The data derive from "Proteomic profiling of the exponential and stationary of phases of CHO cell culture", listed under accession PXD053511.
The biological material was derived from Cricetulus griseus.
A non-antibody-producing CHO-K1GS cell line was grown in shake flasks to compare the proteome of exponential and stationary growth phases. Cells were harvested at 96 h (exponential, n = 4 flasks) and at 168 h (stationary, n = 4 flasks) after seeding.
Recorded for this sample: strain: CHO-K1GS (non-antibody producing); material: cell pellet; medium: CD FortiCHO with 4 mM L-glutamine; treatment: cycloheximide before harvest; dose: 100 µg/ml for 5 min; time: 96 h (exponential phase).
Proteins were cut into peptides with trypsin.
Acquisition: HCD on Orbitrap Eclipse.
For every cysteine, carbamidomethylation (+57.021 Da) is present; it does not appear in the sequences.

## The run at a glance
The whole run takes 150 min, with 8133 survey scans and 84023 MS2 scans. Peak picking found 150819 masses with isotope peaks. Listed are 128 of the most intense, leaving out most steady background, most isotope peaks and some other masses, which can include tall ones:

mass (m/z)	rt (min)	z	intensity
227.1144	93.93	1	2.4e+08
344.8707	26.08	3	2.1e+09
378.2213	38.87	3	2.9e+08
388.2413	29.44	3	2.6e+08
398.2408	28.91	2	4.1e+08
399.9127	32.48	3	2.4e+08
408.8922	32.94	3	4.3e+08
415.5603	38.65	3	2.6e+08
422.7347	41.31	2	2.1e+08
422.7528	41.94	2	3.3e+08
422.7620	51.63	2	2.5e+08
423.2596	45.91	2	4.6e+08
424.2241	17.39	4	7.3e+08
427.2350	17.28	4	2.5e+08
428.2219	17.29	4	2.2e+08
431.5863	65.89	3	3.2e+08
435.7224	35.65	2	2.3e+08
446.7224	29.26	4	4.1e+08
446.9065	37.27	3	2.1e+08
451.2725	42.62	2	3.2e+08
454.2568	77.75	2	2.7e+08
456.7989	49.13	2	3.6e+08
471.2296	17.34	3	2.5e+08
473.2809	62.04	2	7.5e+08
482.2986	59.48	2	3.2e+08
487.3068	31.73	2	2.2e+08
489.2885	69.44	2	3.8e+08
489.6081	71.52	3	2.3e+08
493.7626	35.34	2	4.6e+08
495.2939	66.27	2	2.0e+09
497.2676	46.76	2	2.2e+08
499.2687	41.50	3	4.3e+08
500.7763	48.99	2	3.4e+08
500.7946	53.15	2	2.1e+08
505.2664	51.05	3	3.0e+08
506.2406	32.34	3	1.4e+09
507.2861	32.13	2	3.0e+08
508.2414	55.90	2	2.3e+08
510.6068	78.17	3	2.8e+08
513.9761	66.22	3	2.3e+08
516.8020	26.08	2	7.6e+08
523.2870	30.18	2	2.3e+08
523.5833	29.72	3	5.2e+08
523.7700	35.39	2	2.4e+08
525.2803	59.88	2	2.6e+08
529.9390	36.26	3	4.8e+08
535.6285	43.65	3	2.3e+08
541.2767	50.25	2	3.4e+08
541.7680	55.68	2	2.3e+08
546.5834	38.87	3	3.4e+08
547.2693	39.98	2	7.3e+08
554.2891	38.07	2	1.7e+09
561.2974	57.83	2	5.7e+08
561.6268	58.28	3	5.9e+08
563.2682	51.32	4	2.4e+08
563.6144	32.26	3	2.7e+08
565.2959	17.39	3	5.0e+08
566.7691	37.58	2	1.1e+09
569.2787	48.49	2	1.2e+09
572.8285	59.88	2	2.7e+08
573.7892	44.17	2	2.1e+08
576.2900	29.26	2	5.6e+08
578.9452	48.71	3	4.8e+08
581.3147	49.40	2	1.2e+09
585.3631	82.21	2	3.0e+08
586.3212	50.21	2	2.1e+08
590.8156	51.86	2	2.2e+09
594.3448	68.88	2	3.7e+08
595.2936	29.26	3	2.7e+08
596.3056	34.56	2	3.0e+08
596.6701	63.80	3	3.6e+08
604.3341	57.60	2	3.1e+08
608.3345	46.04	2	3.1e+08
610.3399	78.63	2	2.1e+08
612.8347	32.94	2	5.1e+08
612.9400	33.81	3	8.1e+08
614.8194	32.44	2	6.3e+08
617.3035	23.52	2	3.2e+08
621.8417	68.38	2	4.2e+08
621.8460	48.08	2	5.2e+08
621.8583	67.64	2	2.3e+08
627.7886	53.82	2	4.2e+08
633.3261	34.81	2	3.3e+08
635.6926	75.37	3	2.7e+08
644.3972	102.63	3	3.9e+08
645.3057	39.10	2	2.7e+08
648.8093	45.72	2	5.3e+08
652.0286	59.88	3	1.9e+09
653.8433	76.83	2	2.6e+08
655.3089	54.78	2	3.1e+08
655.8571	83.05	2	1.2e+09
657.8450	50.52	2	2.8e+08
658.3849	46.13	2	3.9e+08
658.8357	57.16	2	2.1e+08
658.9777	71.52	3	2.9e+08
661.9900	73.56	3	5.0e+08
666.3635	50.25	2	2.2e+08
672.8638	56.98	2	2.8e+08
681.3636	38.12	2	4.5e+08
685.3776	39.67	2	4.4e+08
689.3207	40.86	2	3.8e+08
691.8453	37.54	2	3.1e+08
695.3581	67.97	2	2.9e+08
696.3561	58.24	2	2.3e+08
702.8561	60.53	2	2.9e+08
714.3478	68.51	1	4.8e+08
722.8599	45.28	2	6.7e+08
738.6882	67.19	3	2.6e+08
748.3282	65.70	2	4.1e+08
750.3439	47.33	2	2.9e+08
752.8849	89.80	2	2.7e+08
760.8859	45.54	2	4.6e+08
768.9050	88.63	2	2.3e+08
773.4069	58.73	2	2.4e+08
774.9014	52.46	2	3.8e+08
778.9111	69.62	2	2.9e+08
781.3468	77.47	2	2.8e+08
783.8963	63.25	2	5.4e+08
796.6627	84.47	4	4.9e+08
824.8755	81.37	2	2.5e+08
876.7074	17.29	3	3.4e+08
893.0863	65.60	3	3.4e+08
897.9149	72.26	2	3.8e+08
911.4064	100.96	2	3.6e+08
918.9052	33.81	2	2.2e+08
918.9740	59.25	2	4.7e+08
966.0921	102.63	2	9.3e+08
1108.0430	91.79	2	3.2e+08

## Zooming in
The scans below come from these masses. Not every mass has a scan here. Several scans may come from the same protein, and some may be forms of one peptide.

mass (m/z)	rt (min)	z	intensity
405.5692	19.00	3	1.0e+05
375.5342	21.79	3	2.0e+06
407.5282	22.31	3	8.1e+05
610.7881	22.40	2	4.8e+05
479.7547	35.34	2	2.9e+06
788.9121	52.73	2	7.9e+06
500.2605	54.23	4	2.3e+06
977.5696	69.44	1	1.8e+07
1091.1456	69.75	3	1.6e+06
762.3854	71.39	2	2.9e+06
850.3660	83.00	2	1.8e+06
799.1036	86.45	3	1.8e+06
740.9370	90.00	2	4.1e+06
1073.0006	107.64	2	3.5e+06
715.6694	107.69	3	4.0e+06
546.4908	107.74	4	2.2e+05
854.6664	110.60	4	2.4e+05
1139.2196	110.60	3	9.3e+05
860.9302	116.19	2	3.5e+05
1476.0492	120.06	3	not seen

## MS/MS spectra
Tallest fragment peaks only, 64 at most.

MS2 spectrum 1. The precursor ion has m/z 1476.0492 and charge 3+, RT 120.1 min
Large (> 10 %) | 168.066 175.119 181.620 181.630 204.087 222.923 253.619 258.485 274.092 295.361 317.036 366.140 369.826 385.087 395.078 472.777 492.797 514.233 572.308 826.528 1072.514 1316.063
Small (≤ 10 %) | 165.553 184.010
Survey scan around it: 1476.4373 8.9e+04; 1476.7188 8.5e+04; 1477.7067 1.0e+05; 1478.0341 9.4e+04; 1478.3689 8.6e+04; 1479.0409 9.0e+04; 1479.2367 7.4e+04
Assignments: none made
Interpretation: unknown

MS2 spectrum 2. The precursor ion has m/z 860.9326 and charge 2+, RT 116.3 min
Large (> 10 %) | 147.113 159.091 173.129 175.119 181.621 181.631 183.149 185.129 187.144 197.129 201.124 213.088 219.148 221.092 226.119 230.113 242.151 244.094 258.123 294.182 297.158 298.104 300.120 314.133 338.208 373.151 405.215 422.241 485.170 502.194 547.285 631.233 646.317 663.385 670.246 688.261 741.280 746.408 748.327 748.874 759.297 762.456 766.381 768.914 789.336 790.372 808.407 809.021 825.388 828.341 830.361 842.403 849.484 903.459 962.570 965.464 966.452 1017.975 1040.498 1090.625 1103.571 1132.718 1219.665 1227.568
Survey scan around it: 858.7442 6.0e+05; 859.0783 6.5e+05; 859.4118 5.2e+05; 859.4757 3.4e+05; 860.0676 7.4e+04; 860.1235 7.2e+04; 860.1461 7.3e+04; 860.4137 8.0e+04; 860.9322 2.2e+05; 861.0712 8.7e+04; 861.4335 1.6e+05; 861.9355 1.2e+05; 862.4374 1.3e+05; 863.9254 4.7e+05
Assignments: none made
Interpretation: unidentified

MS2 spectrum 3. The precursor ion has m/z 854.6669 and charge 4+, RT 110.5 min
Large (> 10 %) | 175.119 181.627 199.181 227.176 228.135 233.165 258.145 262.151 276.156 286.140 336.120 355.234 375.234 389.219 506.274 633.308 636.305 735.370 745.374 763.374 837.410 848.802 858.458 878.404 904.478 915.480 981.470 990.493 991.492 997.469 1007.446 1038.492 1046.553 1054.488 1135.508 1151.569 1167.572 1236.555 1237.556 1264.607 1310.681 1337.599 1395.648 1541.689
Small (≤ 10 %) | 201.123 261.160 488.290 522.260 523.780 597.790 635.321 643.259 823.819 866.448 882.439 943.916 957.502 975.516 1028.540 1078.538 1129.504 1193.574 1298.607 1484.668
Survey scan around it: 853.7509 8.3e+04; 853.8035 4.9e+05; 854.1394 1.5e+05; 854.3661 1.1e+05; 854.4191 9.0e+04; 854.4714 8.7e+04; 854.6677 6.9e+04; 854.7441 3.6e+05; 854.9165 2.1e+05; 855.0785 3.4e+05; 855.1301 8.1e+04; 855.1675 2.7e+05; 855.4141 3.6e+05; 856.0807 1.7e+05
Assignments: 175.119 [y1] | 233.165 [a2] | 258.145 [internal LSG] | 261.160 [b2] | 262.151 [y2] | 375.234 [y3] | 389.219 [b3] | 488.290 [b4] | 506.274 [y4] | 635.321 [y5] | 745.374 [y6-H2O] | 763.374 [y6] | 878.404 [y7] | 904.478 [b8] | 957.502 [b9-H2O] | 975.516 [b9] | 1007.446 [y8] | 1028.540 [b10-H2O] | 1046.553 [b10] | 1135.508 [y9] | 1236.555 [y10] | 1237.556 [y10 isotope] | 1337.599 [y11] | 1484.668 [y12] | 1541.689 [y13]
Interpretation: LFQVSTLDAALSGNLSGAEGFTTQEDQEMLSR
Posterior probability: 99%
Could also be: -
Protein: DNA replication licensing factor MCM5 (Mcm5, A0A9J7FTT2)
Likely interfering peptide: ILQSSSEIGYDAMLGDFVNM(+15.99)VEK/3 at m/z 854.75, with 227.176 [b2] | 276.156 [y2] | 355.234 [b3] | 522.260 [y4] | 636.305 [y5] | 735.370 [y6] | 858.458 [b8] | 882.439 [y7] | 915.480 [b9] | 997.469 [y8] | 1054.488 [y9] | 1078.538 [b10] | 1167.572 [y10] | 1193.574 [b11] | 1264.607 [b12] | 1298.607 [y11] | 1395.648 [b13]

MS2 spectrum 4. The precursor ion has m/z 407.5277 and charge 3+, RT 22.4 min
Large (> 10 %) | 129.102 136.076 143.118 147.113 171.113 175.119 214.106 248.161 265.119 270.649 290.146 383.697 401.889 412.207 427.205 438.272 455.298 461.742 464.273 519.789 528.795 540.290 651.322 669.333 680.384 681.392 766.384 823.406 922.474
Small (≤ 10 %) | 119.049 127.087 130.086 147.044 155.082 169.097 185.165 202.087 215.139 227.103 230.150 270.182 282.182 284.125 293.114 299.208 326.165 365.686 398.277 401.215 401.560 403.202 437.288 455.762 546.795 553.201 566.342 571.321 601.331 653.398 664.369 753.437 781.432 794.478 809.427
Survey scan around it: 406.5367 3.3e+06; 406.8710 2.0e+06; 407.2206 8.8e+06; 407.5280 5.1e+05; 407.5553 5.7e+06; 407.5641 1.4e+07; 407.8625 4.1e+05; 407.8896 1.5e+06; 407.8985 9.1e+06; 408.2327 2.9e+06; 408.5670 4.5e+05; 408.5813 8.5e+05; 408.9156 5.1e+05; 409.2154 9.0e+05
Assignments: 175.119 [y1] | 401.215 [y3] | 553.201 [b6] | 571.321 [y5]
Interpretation: HGGDGEPGLPER
Posterior probability: 90%
Could also be: -
Protein: Heterogeneous nuclear ribonucleoprotein U-like 1 (A0A8C2MB47)
Likely interfering peptide: KGLVGPELHDR/3 at m/z 407.56, with 290.146 [y2] | 299.208 [b3] | 398.277 [b4] | 427.205 [y3] | 455.298 [b5] | 540.290 [y4] | 669.333 [y5] | 681.392 [b7] | 766.384 [y6] | 794.478 [b8] | 823.406 [y7] | 922.474 [y8]

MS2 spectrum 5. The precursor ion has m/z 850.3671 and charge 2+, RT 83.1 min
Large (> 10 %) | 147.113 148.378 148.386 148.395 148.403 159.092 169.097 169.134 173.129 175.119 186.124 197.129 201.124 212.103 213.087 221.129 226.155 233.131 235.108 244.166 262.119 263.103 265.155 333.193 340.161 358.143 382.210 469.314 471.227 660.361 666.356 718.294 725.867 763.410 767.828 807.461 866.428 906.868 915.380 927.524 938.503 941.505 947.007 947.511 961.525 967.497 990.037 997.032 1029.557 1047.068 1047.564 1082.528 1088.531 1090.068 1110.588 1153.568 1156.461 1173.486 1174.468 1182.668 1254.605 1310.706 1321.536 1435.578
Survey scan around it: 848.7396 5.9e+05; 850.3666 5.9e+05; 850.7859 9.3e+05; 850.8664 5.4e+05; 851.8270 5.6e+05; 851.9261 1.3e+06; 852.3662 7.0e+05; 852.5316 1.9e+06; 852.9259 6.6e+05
Assignments: none made
Interpretation: unassigned

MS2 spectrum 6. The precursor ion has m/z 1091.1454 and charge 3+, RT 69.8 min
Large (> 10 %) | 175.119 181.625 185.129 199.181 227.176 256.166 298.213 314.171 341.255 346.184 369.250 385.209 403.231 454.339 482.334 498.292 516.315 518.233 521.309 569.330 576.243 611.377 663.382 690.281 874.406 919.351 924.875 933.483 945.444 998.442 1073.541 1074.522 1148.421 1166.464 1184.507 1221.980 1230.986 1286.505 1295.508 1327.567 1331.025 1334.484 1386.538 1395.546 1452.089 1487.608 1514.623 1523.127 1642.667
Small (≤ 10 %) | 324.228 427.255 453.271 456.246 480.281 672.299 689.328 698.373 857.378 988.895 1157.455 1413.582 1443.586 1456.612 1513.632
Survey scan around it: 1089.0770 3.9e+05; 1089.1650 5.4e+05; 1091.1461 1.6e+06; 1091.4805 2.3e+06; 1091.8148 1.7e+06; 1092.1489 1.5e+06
Assignments: 175.119 [y1] | 185.129 [internal LA] | 199.181 [a2] | 227.176 [b2] | 256.166 [internal LAA] | 298.213 [b3] | 314.171 [internal ALE] | 341.255 [a4] | 346.184 [y4] | 369.250 [b4] | 385.209 [internal AALE] | 454.339 [a5] | 482.334 [b5] | 518.233 [y6] | 611.377 [b6] | 690.281 [y8] | 919.351 [y11] | 988.895 [y21++] | 1148.421 [y14] | 1157.455 [y24-H2O++] | 1166.464 [y24++] | 1221.980 [y25-H2O++] | 1230.986 [y25++] | 1286.505 [y26-H2O++] | 1295.508 [y26++] | 1331.025 [y27++] | 1334.484 [y16] | 1386.538 [y28-H2O++] | 1395.546 [y28++] | 1443.586 [y29-NH3++] | 1452.089 [y29++] | 1487.608 [y30++] | 1514.623 [y31-NH3++] | 1523.127 [y31++]
Interpretation: LLAALEAEEPEEERELDADGGDGGDGDGDGGGR
Posterior probability: 99%
Could also be: -
Protein: Heterogeneous nuclear ribonucleoprotein U-like 1 (A0A8C2MB47)

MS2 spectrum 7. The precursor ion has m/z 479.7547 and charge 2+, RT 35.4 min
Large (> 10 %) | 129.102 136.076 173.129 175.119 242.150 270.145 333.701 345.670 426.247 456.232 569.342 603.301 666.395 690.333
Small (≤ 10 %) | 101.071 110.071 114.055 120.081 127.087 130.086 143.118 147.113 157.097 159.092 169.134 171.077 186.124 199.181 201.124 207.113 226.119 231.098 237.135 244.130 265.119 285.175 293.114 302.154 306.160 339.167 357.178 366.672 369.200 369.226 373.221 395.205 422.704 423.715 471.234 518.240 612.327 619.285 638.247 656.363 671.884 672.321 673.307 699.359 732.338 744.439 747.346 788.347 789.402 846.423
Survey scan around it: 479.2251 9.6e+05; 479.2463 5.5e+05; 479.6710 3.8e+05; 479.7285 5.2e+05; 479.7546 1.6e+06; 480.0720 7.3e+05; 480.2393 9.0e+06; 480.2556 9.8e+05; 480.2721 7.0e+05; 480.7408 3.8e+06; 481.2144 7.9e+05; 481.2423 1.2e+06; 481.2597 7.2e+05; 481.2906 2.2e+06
Assignments: 136.076 [Imm-Y] | 175.119 [y1] | 265.119 [a2] | 285.175 [y5++] | 293.114 [b2] | 333.701 [y6++] | 373.221 [y3] | 569.342 [y5] | 666.395 [y6]
Interpretation: YEPPVPTR
Posterior probability: 95%
Could also be: -
Protein: 26S proteasome regulatory subunit 4 (Psmc1, A0A3L7HI87)
Likely interfering peptide: EESWGPPR/2 at m/z 479.23, with 369.226 [y3] | 426.247 [y4] | 612.327 [y5] | 699.359 [y6]

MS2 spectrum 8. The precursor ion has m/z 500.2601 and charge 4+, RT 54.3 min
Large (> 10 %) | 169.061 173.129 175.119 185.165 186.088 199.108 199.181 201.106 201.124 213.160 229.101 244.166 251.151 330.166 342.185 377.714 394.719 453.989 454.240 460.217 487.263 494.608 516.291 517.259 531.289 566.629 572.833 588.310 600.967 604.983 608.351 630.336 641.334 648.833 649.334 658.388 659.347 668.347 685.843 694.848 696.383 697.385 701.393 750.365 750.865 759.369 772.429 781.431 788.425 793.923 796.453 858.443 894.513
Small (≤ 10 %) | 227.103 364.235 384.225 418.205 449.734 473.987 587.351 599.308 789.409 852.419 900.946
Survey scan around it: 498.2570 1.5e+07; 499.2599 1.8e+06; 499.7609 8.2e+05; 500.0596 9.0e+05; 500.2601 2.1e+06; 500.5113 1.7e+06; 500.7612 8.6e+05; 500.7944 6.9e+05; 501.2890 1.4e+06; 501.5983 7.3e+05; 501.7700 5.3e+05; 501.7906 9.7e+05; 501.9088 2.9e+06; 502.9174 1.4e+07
Assignments: 169.061 [b2-NH3] | 175.119 [y1] | 186.088 [b2] | 364.235 [internal LHI] | 418.205 [y3] | 453.989 [y15++++] | 454.240 [y15++++ isotope] | 516.291 [y8++] | 531.289 [y4] | 572.833 [y9++] | 604.983 [y15+++] | 608.351 [y10++] | 668.347 [y5] | 781.431 [y6] | 793.923 [y13++] | 858.443 [y14++] | 894.513 [y7]
Interpretation: ANPEDQQALHILHLQDR
Posterior probability: 99%
Could also be: -
Protein: Calpain-5 (Capn5, G3I7G1)

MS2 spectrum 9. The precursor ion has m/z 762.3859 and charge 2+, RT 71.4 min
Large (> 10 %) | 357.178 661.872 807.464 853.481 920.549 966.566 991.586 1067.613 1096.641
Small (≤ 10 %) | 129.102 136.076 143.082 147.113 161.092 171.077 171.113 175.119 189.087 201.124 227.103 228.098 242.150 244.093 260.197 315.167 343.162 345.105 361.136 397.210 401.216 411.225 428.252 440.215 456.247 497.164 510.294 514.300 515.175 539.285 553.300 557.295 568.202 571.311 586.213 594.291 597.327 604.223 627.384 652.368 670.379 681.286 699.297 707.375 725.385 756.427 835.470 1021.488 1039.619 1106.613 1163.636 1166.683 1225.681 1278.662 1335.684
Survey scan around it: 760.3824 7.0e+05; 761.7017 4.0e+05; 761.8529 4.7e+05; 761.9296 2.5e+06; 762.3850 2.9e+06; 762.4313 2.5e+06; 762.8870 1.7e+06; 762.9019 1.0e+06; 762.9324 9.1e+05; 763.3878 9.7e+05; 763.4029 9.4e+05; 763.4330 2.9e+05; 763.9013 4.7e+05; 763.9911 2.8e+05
Assignments: 129.102 [y1-H2O] | 136.076 [Imm-Y] | 147.113 [y1] | 161.092 [a2] | 171.077 [b2-H2O] | 189.087 [b2] | 228.098 [b3-H2O] | 244.093 [internal GDA] | 345.105 [internal GDGD] | 357.178 [internal GDAL] | 361.136 [b4] | 397.210 [y3] | 510.294 [y4] | 515.175 [b6-H2O] | 586.213 [b7-H2O] | 597.327 [y5] | 604.223 [b7] | 699.297 [b8-H2O] | 807.464 [y7] | 920.549 [y8] | 991.586 [y9] | 1106.613 [y10] | 1163.636 [y11] | 1278.662 [y12] | 1335.684 [y13]
Interpretation: STGDGDALPLSLSYK
Posterior probability: 99%
Could also be: -
Protein: Diphosphomevalonate decarboxylase (Mvd, G3GRT8)

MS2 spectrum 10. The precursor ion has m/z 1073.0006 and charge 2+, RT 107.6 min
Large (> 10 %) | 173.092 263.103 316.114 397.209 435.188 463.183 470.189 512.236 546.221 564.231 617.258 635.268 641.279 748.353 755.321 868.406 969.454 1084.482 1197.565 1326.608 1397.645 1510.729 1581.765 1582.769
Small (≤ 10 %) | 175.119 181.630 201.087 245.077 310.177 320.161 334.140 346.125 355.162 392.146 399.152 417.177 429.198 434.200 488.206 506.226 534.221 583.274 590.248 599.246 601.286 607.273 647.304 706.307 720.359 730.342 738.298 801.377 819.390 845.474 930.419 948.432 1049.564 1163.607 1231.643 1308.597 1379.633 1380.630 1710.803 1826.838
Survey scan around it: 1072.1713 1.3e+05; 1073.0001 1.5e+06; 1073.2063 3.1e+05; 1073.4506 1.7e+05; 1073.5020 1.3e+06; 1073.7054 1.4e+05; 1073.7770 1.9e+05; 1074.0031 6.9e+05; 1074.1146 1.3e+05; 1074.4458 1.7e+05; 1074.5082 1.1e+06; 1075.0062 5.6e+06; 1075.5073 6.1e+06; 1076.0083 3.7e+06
Assignments: 173.092 [b2] | 201.087 [internal EA] | 245.077 [internal DE] | 263.103 [internal FD] | 310.177 [y2] | 316.114 [internal DEA] | 320.161 [b3] | 334.140 [internal AFD] | 392.146 [internal FDE] | 397.209 [y3] | 417.177 [b4-H2O] | 429.198 [internal DEAI] | 435.188 [b4] | 463.183 [internal AFDE] | 512.236 [y4] | 546.221 [b5-H2O] | 564.231 [b5] | 607.273 [a6] | 617.258 [b6-H2O] | 635.268 [b6] | 641.279 [y5] | 720.359 [a7] | 730.342 [b7-H2O] | 738.298 [y6-NH3] | 748.353 [b7] | 755.321 [y6] | 801.377 [b8-H2O] | 819.390 [b8] | 868.406 [y7] | 930.419 [b9-H2O] | 948.432 [b9] | 969.454 [y8] | 1084.482 [y9] | 1197.565 [y10] | 1308.597 [y11-H2O] | 1326.608 [y11] | 1379.633 [y12-H2O] | 1380.630 [y12-NH3] | 1397.645 [y12] | 1510.729 [y13] | 1581.765 [y14] | 1582.769 [y14 isotope] | 1710.803 [y15]
Interpretation: TAFDEAIAELDTLNEDSYK
Posterior probability: 99%
Could also be: -
Protein: 14-3-3 protein theta (Ywhaq, A0A8C2N6A1)

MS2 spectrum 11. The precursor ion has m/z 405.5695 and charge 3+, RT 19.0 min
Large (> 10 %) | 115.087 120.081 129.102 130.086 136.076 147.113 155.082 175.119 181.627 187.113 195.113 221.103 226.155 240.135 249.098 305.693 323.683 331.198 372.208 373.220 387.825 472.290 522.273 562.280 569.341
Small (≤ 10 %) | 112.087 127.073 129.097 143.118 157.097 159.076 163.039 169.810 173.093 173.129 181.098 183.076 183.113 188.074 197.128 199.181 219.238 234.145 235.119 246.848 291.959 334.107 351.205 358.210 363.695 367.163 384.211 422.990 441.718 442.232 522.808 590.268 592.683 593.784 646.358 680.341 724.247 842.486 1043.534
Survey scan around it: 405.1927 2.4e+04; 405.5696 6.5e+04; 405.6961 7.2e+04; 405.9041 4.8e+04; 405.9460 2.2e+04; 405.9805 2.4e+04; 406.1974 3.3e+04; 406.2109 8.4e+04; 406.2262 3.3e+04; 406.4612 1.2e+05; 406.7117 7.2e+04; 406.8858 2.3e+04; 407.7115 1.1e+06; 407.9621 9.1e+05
Against scan 7, this peptide measures about 256.19 Da heavier. The peaks in common include that scan's y1, y3 and y5.
Assignments: 112.087 [Imm-R-NH3] | 129.102 [b2++] | 136.076 [Imm-Y] | 175.119 [y1] | 187.113 [y3++] | 195.113 [internal PP] | 197.128 [internal PV] | 323.683 [b5++] | 363.695 [b6-NH3++] | 372.208 [b6++] | 373.220 [y3] | 472.290 [y4] | 569.341 [y5] | 646.358 [b5] | 842.486 [b7]
Interpretation: KKYEPPVPTR
Posterior probability: 99%
Could also be: -
Protein: 26S proteasome regulatory subunit 4 (Psmc1, A0A3L7HI87)

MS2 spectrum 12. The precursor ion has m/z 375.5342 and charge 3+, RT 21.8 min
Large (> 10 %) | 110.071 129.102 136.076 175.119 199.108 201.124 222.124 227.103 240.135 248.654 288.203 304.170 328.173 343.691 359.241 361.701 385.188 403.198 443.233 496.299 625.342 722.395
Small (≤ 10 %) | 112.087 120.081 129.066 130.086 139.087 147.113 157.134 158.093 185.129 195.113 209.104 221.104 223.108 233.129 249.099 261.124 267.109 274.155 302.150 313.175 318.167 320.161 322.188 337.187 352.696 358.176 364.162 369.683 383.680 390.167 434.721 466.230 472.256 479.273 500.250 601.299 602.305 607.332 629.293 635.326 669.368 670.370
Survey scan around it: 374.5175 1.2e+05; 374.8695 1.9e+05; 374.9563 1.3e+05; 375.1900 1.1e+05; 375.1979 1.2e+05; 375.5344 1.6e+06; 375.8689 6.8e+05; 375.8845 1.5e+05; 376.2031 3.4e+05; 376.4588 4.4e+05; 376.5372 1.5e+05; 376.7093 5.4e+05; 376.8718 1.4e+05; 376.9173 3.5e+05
Assignments: 110.071 [Imm-H] | 112.087 [Imm-R-NH3] | 136.076 [Imm-Y] | 157.134 [internal AI-CO] | 158.093 [y1-NH3] | 175.119 [y1] | 185.129 [internal AI] | 199.108 [internal PE-CO] | 209.104 [internal HA] | 222.124 [b2-H2O] | 223.108 [b2-NH3] | 227.103 [internal PE] | 233.129 [internal YP-CO] | 240.135 [b2] | 248.654 [y4++] | 249.099 [internal EH-H2O] | 261.124 [internal YP] | 267.109 [internal EH] | 288.203 [y2] | 304.170 [y5-H2O++] | 313.175 [y5++] | 322.188 [internal HAI] | 352.696 [y6-H2O++] | 359.241 [y3] | 361.701 [y6++] | 364.162 [internal PEH] | 383.680 [b6++] | 385.188 [b3-H2O] | 390.167 [internal YPE] | 403.198 [b3] | 434.721 [y7-NH3++] | 443.233 [y7++] | 472.256 [a4] | 479.273 [y4-NH3] | 496.299 [y4] | 500.250 [b4] | 601.299 [a5] | 607.332 [y5-H2O] | 625.342 [y5] | 629.293 [b5] | 722.395 [y6]
Interpretation: (-17.03)-QKYPEHAIR
Posterior probability: 99%
Could also be: -
Protein: DNA replication licensing factor MCM5 (Mcm5, A0A9J7FTT2)

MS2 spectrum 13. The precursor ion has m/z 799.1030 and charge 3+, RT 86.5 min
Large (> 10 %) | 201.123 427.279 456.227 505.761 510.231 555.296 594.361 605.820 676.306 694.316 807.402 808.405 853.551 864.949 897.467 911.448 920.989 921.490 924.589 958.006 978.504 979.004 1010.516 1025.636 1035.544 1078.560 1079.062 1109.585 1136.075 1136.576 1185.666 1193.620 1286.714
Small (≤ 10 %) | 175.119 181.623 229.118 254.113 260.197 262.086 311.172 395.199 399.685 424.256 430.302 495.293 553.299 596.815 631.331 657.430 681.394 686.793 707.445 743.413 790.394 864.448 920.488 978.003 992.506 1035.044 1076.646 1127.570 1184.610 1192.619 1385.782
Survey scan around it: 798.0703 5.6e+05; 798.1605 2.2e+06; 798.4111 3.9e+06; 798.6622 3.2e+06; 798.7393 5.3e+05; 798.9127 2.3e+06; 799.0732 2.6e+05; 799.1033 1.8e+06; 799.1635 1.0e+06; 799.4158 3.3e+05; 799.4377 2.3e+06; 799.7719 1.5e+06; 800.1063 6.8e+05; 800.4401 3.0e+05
Assignments: 201.123 [internal VT] | 229.118 [internal DL] | 260.197 [y2] | 262.086 [internal TC] | 311.172 [internal PVN] | 399.685 [b7++] | 424.256 [internal PVNI] | 427.279 [y8++] | 430.302 [y4] | 456.227 [b8++] | 495.293 [internal PVNIA] | 505.761 [b9++] | 553.299 [internal PQDLV] | 555.296 [b10++] | 594.361 [internal PVNIAV] | 596.815 [b11-H2O++] | 605.820 [b11++] | 657.430 [y6] | 853.551 [y8] | 911.448 [b8] | 924.589 [y9] | 992.506 [b9-H2O] | 1010.516 [b9] | 1025.636 [y10] | 1109.585 [b10] | 1185.666 [y11] | 1192.619 [b11-H2O] | 1286.714 [y12] | 1385.782 [y13]
Interpretation: (+42.01)-ASEKPQDLVVTCTAPVNIAVIK
Posterior probability: 99%
Could also be: -
Protein: Diphosphomevalonate decarboxylase (Mvd, G3GRT8)
Likely interfering peptide: HAVSDPSILDSLDLNENEREVLINNINR/4 at m/z 798.16, with 175.119 [y1] | 510.231 [b5] | 694.316 [b7] | 743.413 [y6] | 807.402 [b8] | 920.488 [b9]

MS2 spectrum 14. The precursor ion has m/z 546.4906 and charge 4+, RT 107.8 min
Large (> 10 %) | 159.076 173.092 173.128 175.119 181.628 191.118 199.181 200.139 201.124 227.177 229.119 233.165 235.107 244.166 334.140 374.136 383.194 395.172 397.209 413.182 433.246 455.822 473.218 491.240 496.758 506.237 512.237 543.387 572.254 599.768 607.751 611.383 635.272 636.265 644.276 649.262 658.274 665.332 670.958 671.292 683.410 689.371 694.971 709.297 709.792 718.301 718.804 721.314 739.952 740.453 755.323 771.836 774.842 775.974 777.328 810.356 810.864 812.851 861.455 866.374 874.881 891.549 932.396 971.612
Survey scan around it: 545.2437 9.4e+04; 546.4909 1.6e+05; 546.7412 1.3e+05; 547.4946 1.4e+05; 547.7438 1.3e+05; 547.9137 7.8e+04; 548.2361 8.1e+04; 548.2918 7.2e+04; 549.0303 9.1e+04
Relative to scan 10, the neutral mass is about 37.95 Da heavier. The peaks in common include scan 10's b2, b6, y3, y4 and y6.
Assignments: 173.092 [b2] | 397.209 [y3] | 512.237 [y4] | 635.272 [b6] | 709.297 [y12-H2O++] | 709.792 [y12-NH3++] | 718.301 [y12++] | 718.804 [y12++ isotope] | 755.323 [y6] | 774.842 [y13++] | 810.356 [y14++] | 810.864 [y14++ isotope] | 866.374 [y15-NH3++] | 874.881 [y15++] | 932.396 [y16++]
Interpretation: TAFDEAIAELDTLNEDSYK, carrying a calcium ion in place of two protons (+37.947 Da) at an undetermined site
Posterior probability: 90%
Could also be: -
Protein: 14-3-3 protein theta (Ywhaq, A0A8C2N6A1)

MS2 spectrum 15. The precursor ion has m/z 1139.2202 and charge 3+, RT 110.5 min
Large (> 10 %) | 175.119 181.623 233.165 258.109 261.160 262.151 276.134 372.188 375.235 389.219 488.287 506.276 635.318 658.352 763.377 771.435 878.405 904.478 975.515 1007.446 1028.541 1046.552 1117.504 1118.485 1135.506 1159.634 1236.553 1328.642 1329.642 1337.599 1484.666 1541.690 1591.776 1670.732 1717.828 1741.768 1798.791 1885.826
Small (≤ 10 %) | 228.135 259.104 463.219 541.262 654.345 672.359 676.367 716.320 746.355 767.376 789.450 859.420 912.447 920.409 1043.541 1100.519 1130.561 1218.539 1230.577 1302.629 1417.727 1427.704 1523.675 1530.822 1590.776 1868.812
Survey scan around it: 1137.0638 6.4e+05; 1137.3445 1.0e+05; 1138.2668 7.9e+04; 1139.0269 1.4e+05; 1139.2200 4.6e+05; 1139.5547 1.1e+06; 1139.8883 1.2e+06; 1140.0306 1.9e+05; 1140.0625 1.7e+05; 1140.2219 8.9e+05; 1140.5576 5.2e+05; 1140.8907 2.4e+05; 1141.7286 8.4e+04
The same neutral mass as scan 3, in a different charge state and at about the same time. Recurring here: scan 3's y6, y7, y8, y9, y10, y11, y12 and y13.
Assignments: 175.119 [y1] | 228.135 [internal QV] | 233.165 [a2] | 258.109 [internal QE] | 259.104 [internal SGN] | 261.160 [b2] | 262.151 [y2] | 276.134 [internal FQ] | 372.188 [b3-NH3] | 375.235 [y3] | 389.219 [b3] | 488.287 [b4] | 506.276 [y4] | 635.318 [y5] | 658.352 [b6-H2O] | 676.367 [b6] | 746.355 [y6-NH3] | 763.377 [y6] | 771.435 [b7-H2O] | 789.450 [b7] | 878.405 [y7] | 904.478 [b8] | 975.515 [b9] | 1007.446 [y8] | 1028.541 [b10-H2O] | 1046.552 [b10] | 1117.504 [y9-H2O] | 1118.485 [y9-NH3] | 1135.506 [y9] | 1159.634 [b11] | 1218.539 [y10-H2O] | 1236.553 [y10] | 1337.599 [y11] | 1417.727 [b14] | 1484.666 [y12] | 1523.675 [y13-H2O] | 1530.822 [b15] | 1541.690 [y13] | 1670.732 [y14] | 1741.768 [y15] | 1798.791 [y16] | 1868.812 [y17-NH3] | 1885.826 [y17]
Interpretation: LFQVSTLDAALSGNLSGAEGFTTQEDQEMLSR
Posterior probability: 99%
Could also be: -
Protein: DNA replication licensing factor MCM5 (Mcm5, A0A9J7FTT2)

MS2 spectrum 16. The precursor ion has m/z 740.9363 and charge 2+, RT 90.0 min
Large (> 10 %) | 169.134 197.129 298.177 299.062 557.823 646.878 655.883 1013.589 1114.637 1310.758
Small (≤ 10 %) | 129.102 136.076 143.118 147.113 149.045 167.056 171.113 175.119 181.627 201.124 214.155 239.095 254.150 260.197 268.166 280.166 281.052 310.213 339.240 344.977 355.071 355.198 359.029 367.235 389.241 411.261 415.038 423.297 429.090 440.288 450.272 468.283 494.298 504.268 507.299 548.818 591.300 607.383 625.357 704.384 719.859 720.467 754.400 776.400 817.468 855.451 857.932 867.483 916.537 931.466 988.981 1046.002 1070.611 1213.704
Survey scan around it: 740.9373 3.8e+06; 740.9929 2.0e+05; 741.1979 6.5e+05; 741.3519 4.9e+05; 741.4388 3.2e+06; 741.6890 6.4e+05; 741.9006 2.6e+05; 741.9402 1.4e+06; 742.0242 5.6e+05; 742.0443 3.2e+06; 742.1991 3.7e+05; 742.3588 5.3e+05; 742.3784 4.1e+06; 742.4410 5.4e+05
Assignments: 129.102 [y1-H2O] | 143.118 [a2] | 147.113 [y1] | 169.134 [internal PV-CO] | 171.113 [b2] | 197.129 [internal PV] | 201.124 [internal VT] | 260.197 [y2] | 268.166 [b3] | 280.166 [internal PVT-H2O] | 298.177 [internal PVT] | 310.213 [internal LPV] | 339.240 [a4] | 367.235 [b4] | 389.241 [y3] | 411.261 [internal LPVT] | 423.297 [internal PVLL] | 440.288 [a5] | 450.272 [b5-H2O] | 468.283 [b5] | 494.298 [internal PVTPV] | 504.268 [y4] | 507.299 [y9++] | 548.818 [y10-H2O++] | 557.823 [y10++] | 591.300 [y5] | 607.383 [internal PVTPVL] | 625.357 [internal PVLLSD] | 646.878 [y12-H2O++] | 655.883 [y12++] | 704.384 [y6] | 817.468 [y7] | 916.537 [y8] | 1013.589 [y9] | 1114.637 [y10] | 1213.704 [y11] | 1310.758 [y12]
Interpretation: GLPVTPVLLSDELK
Posterior probability: 99%
Could also be: -
Protein: Diphosphomevalonate decarboxylase (Mvd, G3GRT8)

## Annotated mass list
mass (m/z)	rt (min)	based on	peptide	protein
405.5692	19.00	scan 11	KKYEPPVPTR	Psmc1
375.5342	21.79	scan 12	(-17.03)-QKYPEHAIR	Mcm5
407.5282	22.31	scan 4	HGGDGEPGLPER	Heterogeneous nuclear ribonucleoprotein U-like 1 (A0A8C2MB47)
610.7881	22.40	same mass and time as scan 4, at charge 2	HGGDGEPGLPER	Heterogeneous nuclear ribonucleoprotein U-like 1 (A0A8C2MB47)
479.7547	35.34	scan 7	YEPPVPTR	Psmc1
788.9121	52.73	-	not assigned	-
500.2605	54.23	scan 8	ANPEDQQALHILHLQDR	Capn5
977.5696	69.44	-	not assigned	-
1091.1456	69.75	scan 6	LLAALEAEEPEEERELDADGGDGGDGDGDGGGR	Heterogeneous nuclear ribonucleoprotein U-like 1 (A0A8C2MB47)
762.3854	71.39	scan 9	STGDGDALPLSLSYK	Mvd
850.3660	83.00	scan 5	not assigned	-
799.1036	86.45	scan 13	(+42.01)-ASEKPQDLVVTCTAPVNIAVIK	Mvd
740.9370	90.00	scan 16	GLPVTPVLLSDELK	Mvd
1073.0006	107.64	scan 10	TAFDEAIAELDTLNEDSYK	Ywhaq
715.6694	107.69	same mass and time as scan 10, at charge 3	TAFDEAIAELDTLNEDSYK	Ywhaq
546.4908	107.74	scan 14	TAFDEAIAELDTLNEDSYK plus a calcium ion in place of two protons (+37.947 Da), site not determined	Ywhaq
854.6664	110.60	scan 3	LFQVSTLDAALSGNLSGAEGFTTQEDQEMLSR	Mcm5
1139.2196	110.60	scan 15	LFQVSTLDAALSGNLSGAEGFTTQEDQEMLSR	Mcm5
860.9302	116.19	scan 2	not assigned	-
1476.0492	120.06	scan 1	not assigned	-

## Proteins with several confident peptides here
- Scans 3, 12 and 15: 2 peptides of DNA replication licensing factor MCM5 (Mcm5, A0A9J7FTT2). These scans cover residues 678-709 and 736-744 of its 769 residues.
- Scans 4 and 6: 2 peptides of Heterogeneous nuclear ribonucleoprotein U-like 1 (A0A8C2MB47). These scans cover residues 33-77 of its 885 residues.
- Scans 7 and 11: 2 peptides of 26S proteasome regulatory subunit 4 (Psmc1, A0A3L7HI87). These scans cover residues 23-32 of its 440 residues.
- Scans 9, 13 and 16: 3 peptides of Diphosphomevalonate decarboxylase (Mvd, G3GRT8). These scans cover residues 2-23, 96-110 and 343-356 of its 401 residues.